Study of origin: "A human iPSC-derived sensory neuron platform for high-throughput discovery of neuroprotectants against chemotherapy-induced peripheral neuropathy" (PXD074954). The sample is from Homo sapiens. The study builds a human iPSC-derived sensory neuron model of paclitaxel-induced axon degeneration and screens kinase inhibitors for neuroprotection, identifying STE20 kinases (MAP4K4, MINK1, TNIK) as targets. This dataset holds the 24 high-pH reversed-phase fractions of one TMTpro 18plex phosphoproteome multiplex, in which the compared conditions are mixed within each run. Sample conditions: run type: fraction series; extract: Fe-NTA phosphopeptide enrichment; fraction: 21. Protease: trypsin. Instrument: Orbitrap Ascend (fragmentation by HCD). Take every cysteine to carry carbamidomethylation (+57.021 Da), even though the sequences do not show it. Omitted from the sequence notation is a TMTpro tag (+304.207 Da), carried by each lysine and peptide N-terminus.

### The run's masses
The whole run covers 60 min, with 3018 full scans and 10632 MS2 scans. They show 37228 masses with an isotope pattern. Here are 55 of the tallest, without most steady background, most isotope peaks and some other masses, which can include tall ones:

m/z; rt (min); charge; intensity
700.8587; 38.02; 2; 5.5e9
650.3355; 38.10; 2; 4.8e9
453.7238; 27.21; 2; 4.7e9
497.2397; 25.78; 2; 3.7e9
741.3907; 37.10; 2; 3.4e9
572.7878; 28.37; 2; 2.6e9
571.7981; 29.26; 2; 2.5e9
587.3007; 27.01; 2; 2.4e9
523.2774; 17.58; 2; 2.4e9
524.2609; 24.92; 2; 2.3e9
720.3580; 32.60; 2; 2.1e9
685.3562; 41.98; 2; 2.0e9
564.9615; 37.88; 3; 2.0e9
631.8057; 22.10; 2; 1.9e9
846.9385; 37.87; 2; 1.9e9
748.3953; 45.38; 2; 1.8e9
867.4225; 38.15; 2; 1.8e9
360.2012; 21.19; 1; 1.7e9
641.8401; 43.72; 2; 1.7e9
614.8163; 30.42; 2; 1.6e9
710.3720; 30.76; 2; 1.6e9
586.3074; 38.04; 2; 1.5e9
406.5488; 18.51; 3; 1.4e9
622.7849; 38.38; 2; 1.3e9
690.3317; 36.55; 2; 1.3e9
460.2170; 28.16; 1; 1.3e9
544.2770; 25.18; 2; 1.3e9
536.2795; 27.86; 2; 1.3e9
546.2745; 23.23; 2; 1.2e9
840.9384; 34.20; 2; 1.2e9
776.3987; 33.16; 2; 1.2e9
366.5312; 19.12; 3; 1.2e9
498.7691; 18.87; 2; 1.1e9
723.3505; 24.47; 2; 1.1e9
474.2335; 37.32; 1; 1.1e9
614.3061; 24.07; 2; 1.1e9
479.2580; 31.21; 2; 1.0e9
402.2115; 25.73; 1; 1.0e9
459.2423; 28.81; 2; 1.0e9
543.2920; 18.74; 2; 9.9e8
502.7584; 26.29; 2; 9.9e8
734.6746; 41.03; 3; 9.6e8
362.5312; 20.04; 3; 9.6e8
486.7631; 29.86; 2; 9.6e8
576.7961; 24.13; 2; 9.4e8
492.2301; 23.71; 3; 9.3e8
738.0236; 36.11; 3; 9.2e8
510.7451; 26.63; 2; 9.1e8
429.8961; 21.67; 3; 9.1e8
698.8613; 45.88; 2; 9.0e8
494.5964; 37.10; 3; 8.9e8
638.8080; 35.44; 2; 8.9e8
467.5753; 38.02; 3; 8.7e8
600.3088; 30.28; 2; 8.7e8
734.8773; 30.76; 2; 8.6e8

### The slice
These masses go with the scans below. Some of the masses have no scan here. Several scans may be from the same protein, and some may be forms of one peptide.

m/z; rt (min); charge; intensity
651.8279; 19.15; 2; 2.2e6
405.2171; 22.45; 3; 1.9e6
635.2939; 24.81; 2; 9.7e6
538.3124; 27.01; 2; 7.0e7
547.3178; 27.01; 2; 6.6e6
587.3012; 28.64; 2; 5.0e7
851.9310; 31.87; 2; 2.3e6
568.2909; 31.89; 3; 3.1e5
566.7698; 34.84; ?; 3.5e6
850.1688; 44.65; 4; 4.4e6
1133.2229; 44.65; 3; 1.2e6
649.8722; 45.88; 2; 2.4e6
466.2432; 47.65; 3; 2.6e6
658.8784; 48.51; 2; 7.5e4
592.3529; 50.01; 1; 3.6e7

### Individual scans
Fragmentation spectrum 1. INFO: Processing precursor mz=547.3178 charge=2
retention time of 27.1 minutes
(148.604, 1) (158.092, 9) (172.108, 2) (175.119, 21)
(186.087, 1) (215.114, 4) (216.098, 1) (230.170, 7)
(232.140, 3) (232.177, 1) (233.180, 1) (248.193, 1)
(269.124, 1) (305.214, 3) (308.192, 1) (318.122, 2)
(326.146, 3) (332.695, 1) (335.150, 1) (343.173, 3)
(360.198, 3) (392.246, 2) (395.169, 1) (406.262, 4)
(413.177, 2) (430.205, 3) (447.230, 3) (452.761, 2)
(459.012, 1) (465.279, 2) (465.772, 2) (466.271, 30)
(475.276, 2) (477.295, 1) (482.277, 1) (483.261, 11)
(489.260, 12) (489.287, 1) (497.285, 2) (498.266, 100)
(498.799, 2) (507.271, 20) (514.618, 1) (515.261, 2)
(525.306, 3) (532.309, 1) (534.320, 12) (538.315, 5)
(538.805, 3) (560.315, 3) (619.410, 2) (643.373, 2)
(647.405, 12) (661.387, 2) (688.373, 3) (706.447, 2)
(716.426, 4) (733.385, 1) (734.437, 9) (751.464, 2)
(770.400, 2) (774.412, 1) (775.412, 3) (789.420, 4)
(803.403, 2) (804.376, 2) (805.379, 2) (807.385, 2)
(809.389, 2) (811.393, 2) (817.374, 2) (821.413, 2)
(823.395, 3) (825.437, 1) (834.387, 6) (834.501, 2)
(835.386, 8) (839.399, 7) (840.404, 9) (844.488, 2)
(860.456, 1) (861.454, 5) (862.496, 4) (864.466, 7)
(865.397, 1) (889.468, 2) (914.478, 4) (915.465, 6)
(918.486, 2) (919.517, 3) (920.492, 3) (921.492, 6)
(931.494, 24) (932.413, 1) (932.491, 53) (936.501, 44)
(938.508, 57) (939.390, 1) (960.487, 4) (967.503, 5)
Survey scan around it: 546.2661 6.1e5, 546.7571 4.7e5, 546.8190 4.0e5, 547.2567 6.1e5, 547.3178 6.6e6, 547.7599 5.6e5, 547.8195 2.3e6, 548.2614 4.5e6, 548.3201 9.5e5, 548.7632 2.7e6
Putative peptide: TQLSQGR (99%)
Ions assigned:
175.12  y1
534.32  b2
647.41  b3
158.09  y1-17
734.44  b4
538.32  prec-18^2
406.26  b1
716.43  b4-18
215.11  y2-17
862.50  b5
688.37  y6
430.21  y4-17
305.21  intact tag
919.52  b6
447.23  y4
232.14  y2
560.32  y5
360.20  y3
538.81  prec-17^2
343.17  y3-17
619.41  a3
844.49  b5-18
834.50  a5

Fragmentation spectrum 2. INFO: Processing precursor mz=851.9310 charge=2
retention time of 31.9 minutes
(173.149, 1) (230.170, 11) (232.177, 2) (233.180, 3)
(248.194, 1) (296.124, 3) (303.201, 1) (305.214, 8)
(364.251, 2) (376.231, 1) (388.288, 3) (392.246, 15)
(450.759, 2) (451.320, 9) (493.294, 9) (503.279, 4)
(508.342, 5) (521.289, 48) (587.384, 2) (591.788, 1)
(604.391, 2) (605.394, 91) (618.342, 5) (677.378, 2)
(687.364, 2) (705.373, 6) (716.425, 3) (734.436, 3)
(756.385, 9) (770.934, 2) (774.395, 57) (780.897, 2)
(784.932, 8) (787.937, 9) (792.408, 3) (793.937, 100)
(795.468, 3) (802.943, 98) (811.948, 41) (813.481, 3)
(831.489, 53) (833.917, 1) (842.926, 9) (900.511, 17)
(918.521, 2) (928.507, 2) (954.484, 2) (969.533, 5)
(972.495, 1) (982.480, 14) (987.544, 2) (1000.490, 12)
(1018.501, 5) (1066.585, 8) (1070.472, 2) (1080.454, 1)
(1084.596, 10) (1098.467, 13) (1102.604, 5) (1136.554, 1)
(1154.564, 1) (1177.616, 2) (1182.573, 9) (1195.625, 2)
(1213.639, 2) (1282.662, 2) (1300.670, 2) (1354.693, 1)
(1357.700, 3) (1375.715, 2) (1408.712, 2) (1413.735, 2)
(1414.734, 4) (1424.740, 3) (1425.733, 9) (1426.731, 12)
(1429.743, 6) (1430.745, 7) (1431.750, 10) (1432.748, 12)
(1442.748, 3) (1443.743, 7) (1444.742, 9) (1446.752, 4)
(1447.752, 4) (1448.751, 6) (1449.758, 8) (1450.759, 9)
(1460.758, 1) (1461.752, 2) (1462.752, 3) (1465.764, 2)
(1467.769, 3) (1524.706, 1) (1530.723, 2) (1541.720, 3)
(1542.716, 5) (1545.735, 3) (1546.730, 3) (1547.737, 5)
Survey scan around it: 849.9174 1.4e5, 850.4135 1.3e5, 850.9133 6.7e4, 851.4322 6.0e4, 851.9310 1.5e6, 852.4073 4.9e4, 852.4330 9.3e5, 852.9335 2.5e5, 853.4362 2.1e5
Putative peptide: SEPSS[+79.9663]PEPGK (99%)
Ions assigned:
802.94  prec-98^2
605.39  y3
774.40  b5-98
831.49  y5
521.29  b2
900.51  y6-98
392.25  b1
1098.47  b7
1000.49  b7-98
1084.60  y8-98
451.32  y1
842.93  prec-18^2
1182.57  y8
493.29  a2
305.21  intact tag
705.37  b4
508.34  y2
618.34  b3
503.28  b2-18
716.43  y4-18
734.44  y4
813.48  y5-18
587.38  y3-18
677.38  a4
687.36  b4-18
987.54  y7-98
1213.64  y9-98
364.25  a1
1070.47  a7
450.76  y6-98^2
591.79  y8^2
1154.56  b9-98
1080.45  b7-18

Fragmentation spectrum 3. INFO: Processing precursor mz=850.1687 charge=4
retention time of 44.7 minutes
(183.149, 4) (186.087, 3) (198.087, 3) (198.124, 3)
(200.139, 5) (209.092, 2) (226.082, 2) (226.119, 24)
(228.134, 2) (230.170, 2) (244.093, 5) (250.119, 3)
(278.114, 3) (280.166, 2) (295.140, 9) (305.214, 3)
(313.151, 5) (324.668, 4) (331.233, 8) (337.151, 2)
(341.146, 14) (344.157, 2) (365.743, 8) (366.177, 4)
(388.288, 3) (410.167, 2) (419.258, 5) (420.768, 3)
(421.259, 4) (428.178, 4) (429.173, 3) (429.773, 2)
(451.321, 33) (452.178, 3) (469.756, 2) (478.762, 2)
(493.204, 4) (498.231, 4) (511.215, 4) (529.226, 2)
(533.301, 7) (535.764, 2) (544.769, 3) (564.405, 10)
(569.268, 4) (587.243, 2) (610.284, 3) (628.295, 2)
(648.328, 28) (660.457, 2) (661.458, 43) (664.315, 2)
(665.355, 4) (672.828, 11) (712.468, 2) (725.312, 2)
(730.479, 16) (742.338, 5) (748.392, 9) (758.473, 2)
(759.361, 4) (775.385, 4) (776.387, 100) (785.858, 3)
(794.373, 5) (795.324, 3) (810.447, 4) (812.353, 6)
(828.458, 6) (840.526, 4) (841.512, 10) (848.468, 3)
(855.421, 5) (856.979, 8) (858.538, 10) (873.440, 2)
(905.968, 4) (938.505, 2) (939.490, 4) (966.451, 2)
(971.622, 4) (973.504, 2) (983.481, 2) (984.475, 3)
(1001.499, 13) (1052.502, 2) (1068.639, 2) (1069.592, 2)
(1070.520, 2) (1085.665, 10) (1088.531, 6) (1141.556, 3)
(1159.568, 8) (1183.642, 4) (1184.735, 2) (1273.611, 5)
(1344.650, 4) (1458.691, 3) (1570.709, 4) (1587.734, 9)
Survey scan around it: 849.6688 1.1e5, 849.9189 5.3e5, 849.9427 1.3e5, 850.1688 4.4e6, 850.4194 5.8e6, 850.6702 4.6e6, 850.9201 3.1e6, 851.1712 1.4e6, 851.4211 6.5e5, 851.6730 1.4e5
Putative peptide: NNDQPQSANANEPQDSTVNLQS[+79.9663]PLK (99%)
Ions assigned:
776.39  b4
661.46  y3
451.32  y1
648.33  b3
226.12  internal-QP
730.48  y4-98
341.15  internal-DQP
1001.50  b6
858.54  y5-98
1085.67  y7-98
564.41  y2
1587.73  b12
748.39  a4
295.14  internal-PQS-18
856.98  y13-98^2
1159.57  b8
365.74  y4-98^2
331.23  y3^2
533.30  b2
828.46  y4
1088.53  b7
855.42  b5-18
419.26  b1
1273.61  b9
244.09  internal-DQ
200.14  internal-NL-28
313.15  internal-PQS
1344.65  b10
428.18  internal-PQDS
971.62  y6-98
759.36  b4-17
1570.71  b12-17
905.97  y13^2
569.27  internal-PQSANA
1183.64  y7
498.23  internal-PQSAN
939.49  y5-17
810.45  y4-18
198.12  internal-QP-28
305.21  intact tag
1141.56  b8-18
186.09  internal-AN
1458.69  b11
429.17  internal-NANE
984.48  b6-17
628.30  internal-PQDSTV
1070.52  b7-18
429.77  y5-98^2
938.51  y5-18
478.76  y5^2
469.76  y5-18^2
228.13  internal-NL
983.48  b6-18
344.16  internal-SANA
973.50  a6
1069.59  y6
1184.74  y8-98
873.44  b5
529.23  internal-PQDST

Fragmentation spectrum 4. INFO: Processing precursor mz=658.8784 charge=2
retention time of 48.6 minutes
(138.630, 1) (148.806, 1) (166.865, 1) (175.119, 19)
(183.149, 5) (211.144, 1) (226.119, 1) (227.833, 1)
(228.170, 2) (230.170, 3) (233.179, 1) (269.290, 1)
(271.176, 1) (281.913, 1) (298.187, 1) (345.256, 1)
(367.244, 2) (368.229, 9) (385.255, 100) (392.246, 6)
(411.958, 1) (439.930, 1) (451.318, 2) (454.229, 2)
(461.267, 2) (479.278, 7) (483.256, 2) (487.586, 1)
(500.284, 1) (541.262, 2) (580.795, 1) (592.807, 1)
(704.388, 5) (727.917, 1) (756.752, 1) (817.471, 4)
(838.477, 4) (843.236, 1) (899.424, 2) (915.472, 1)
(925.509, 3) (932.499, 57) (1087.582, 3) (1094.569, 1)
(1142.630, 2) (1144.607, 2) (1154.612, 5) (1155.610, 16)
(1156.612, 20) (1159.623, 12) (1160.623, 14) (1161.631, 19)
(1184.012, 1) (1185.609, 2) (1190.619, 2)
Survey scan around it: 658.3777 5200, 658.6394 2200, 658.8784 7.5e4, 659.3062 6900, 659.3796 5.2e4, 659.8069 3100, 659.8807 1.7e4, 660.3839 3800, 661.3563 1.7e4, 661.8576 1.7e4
Putative peptide: SSPQLDPLR (99%)
Ions assigned:
385.26  y3
932.50  b6
175.12  y1
368.23  y3-17
479.28  b2
392.25  b1
704.39  b4
183.15  internal-PL-28
838.48  y7
817.47  b5
925.51  y8
1142.63  b8
454.23  internal-PQLD
461.27  b2-18
367.24  y3-18
483.26  y4-17
211.14  internal-PL
226.12  internal-PQ
915.47  b6-17
500.28  y4
271.18  y2-17

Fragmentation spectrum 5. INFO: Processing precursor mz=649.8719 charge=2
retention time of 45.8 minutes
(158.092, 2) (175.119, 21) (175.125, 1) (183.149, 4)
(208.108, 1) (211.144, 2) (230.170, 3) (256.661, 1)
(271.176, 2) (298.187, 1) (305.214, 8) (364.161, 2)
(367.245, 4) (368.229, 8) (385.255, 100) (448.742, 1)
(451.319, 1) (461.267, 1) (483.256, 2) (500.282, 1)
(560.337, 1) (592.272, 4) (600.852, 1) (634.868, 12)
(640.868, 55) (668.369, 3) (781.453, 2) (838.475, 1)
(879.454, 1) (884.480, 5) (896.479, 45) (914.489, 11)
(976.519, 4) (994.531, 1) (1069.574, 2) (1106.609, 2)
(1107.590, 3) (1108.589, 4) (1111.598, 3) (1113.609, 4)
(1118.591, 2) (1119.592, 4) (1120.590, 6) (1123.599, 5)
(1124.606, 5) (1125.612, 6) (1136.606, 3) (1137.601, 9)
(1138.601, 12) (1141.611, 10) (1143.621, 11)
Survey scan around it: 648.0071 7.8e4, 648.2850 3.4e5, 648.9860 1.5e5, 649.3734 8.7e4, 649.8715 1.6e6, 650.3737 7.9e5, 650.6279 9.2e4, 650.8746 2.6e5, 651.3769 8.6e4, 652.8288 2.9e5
Putative peptide: S[-18.0106]SPQLDPLR (45%); SS[-18.0106]PQLDPLR (45%)
The peaks do not settle the modification site.
Ions assigned, assuming the first:
385.26  y3
640.87  prec-18^2
896.48  b6-18
175.12  y1
914.49  b6
368.23  y3-17
305.21  intact tag
183.15  internal-PL-28
367.25  y3-18
668.37  b4-18
1107.59  b8-17
1106.61  b8-18
158.09  y1-17
271.18  y2-17
211.14  internal-PL
781.45  b5-18
483.26  y4-17
500.28  y4
461.27  b2
838.48  y7

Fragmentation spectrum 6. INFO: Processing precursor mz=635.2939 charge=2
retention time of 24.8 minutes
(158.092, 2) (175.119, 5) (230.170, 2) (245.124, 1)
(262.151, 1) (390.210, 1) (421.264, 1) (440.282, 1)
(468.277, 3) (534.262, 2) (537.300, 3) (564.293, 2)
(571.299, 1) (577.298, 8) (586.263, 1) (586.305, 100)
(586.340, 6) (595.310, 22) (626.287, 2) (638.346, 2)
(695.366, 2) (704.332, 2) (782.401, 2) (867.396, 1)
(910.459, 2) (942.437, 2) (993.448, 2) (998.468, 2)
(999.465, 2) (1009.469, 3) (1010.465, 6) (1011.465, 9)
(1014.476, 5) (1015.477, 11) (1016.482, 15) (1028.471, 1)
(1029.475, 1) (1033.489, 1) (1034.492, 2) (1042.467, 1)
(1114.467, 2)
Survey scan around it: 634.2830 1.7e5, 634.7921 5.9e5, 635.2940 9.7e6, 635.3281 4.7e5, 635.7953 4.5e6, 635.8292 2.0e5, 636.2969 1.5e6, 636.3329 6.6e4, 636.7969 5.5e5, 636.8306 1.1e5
Putative peptide: YS[+79.9663]TGSQSR (80%); YST[+79.9663]GSQSR (15%)
The peaks do not settle the modification site.
Ions assigned, assuming the first:
586.31  prec-98^2
175.12  y1
537.30  b2-98
468.28  b1
704.33  y7-98
695.37  b4-98
158.09  y1-17
626.29  prec-18^2
534.26  y5
910.46  b6-98
782.40  b5-98
638.35  b3-98
245.12  y2-17
440.28  a1
390.21  y3
262.15  y2

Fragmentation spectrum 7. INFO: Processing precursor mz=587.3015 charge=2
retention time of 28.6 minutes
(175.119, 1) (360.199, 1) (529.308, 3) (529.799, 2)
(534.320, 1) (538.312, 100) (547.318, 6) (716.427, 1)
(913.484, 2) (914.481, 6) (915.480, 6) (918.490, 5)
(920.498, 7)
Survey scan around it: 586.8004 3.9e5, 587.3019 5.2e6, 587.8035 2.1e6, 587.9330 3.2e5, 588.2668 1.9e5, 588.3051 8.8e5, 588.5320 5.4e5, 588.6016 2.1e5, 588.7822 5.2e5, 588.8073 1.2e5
Compared with scan 1, the neutral mass is about 79.97 Da heavier. Shared peaks include scan 1's b2, y1 and y3.
Putative peptide: TQLS[+79.9663]QGR (95%)
Ions assigned:
538.31  prec-98^2
175.12  y1
360.20  y3
534.32  b2
716.43  b4-98

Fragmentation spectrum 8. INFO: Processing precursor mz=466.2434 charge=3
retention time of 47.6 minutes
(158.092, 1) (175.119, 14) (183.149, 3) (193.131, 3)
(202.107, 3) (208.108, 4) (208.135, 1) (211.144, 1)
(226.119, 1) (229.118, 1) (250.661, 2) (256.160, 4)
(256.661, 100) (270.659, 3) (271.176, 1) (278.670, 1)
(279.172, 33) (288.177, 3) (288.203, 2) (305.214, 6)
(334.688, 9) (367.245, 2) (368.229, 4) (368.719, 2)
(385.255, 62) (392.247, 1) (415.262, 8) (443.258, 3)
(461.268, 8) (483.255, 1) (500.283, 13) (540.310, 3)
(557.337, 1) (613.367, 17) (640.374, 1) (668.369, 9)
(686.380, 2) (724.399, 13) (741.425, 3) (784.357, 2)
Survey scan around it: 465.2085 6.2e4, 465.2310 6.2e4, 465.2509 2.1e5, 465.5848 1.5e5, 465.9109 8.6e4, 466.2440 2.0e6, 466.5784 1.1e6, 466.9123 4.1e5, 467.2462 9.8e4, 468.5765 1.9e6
Relative to scan 4, this peptide measures about 79.97 Da heavier. Shared peaks include scan 4's b1, y1, y3 and y4. Shifted by that mass: scan 4's b4 to 784.36.
Putative peptide: SS[+79.9663]PQLDPLR (98%)
Ions assigned:
385.26  y3
613.37  y5
175.12  y1
500.28  y4
724.40  y6-17
461.27  b2-98
305.21  intact tag
368.23  y3-17
193.13  y3^2
741.43  y6
183.15  internal-PL-28
686.38  b4-98
367.25  y3-18
784.36  b4
288.20  y2
226.12  internal-PQ
271.18  y2-17
392.25  b1
483.26  y4-17
211.14  internal-PL
229.12  internal-LD
158.09  y1-17

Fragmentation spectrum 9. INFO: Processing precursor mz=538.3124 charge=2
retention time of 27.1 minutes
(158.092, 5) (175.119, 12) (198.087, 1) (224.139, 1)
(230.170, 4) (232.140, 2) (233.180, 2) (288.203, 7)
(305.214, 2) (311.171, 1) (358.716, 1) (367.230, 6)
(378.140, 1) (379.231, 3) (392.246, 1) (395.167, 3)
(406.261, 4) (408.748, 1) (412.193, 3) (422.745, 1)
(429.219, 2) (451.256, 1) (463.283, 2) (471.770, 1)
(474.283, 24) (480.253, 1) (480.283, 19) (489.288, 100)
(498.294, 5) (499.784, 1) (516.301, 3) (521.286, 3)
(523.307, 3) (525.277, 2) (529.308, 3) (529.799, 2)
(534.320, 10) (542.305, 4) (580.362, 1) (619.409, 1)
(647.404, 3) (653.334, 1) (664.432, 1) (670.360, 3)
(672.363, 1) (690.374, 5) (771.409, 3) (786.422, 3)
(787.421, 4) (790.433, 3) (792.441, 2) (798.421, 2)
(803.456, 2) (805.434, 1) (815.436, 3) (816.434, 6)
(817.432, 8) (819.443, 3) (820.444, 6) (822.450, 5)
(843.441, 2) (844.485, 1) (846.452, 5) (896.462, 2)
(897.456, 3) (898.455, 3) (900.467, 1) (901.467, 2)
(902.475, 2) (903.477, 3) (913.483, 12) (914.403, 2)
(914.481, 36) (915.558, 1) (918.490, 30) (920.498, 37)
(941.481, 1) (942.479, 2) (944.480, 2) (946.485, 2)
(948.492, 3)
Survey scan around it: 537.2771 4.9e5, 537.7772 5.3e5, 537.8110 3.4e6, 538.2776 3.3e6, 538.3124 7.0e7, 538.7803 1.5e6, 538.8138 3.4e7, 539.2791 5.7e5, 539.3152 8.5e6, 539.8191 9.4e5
Putative peptide: TQLS[-18.0106]QGR (40%); something else (60%)
Ions assigned:
175.12  y1
534.32  b2
158.09  y1-17
406.26  b1
542.31  y5
670.36  y6
412.19  y4-17
529.31  prec-18^2
647.40  b3
529.80  prec-17^2
429.22  y4
525.28  y5-17
232.14  y2
305.21  intact tag
653.33  y6-17
844.49  b5
619.41  a3

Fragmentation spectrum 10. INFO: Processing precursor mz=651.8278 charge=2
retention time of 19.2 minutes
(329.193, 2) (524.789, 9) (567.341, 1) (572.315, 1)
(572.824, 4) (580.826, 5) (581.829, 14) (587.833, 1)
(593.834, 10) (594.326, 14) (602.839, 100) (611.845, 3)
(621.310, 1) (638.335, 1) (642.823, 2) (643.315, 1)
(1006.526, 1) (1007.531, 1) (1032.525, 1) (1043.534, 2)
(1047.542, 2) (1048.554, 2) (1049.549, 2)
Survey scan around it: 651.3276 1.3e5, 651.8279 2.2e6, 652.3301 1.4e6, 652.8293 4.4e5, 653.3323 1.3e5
Putative peptide: TSGSRT[+79.9663]PGR (25%); TSGS[+79.9663]RTPGR (15%); TS[+79.9663]GSRTPGR (15%); T[+79.9663]SGSRTPGR (10%); something else (35%)
The peaks do not settle the modification site.
Ions assigned, assuming the first:
602.84  prec-98^2
329.19  y3
642.82  prec-18^2
643.32  prec-17^2

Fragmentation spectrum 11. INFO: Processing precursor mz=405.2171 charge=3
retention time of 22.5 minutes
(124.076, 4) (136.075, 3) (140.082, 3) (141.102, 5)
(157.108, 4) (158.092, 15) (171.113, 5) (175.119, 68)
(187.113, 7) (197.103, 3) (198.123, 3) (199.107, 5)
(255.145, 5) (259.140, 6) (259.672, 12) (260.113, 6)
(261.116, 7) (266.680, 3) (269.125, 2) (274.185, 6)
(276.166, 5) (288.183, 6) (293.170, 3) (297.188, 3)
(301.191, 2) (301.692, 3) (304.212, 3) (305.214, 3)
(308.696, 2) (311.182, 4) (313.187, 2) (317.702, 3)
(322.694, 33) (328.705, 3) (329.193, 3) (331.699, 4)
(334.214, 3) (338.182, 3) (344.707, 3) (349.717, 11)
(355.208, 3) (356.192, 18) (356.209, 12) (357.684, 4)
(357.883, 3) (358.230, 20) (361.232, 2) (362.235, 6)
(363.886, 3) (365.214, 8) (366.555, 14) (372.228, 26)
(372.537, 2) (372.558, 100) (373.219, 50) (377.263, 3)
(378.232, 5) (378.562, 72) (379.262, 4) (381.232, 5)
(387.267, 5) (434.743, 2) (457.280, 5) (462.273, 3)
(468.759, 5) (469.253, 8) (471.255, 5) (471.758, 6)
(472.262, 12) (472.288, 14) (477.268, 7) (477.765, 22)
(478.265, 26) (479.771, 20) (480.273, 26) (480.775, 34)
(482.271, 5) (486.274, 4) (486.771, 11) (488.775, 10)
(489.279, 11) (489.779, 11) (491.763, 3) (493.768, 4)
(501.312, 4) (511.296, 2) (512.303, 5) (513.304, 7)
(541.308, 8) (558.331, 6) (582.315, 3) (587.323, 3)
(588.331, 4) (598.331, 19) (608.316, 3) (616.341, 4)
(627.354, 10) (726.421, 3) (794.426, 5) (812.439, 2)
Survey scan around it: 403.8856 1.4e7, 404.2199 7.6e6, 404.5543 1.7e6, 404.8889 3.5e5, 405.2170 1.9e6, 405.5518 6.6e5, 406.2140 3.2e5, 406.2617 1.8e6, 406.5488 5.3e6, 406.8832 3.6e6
Putative peptide: GRGS[+79.9663]VPTR (99%)
Ions assigned:
372.56  prec-98^3
175.12  y1
373.22  y3
322.69  b4-98^2
372.23  b5-98^2
598.33  y6-98
356.19  y3-17
158.09  y1-17
472.29  y4
259.67  b2^2
541.31  y5-98
187.11  y3^2
558.33  b3-17
259.14  y2-17
288.18  b3^2
362.24  b1
171.11  internal-PT-28
276.17  y2
199.11  internal-PT
501.31  b2-17
157.11  y1-18
305.21  intact tag
355.21  y3-18

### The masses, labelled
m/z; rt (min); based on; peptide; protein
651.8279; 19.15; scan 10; TSGSRT[+79.9663]PGR (only a guess); ADGRL3, if the peptide is right
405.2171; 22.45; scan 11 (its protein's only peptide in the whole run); GRGS[+79.9663]VPTR; GLIS2 (rests on one peptide)
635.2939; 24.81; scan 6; YS[+79.9663]TGSQSR (site uncertain); ADGRL3
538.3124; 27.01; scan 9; TQLS[-18.0106]QGR (only a guess); LSM14A, if the peptide is right
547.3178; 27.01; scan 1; TQLSQGR; LSM14A
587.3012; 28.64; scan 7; TQLS[+79.9663]QGR; LSM14A
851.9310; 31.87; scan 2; SEPSS[+79.9663]PEPGK; ZEB1
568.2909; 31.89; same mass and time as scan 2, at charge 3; SEPSS[+79.9663]PEPGK; ZEB1
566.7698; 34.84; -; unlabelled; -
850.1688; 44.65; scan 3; NNDQPQSANANEPQDSTVNLQS[+79.9663]PLK; ZEB1
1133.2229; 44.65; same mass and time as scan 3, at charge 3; NNDQPQSANANEPQDSTVNLQS[+79.9663]PLK; ZEB1
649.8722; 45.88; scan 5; S[-18.0106]SPQLDPLR (site uncertain); LSM14A
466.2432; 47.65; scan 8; SS[+79.9663]PQLDPLR; LSM14A
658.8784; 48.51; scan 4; SSPQLDPLR; LSM14A
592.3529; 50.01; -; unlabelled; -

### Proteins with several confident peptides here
- Scans 1, 4, 5, 7 and 8: 2 peptides of Protein LSM14 homolog A (LSM14A, Q8ND56). These scans cover residues 175-190 of its 463 residues. Scan 9 may belong here too.
- Scans 2 and 3: 2 peptides of Zinc finger E-box-binding homeobox 1 (ZEB1, P37275). These scans cover residues 642-651 and 658-682 of its 1124 residues.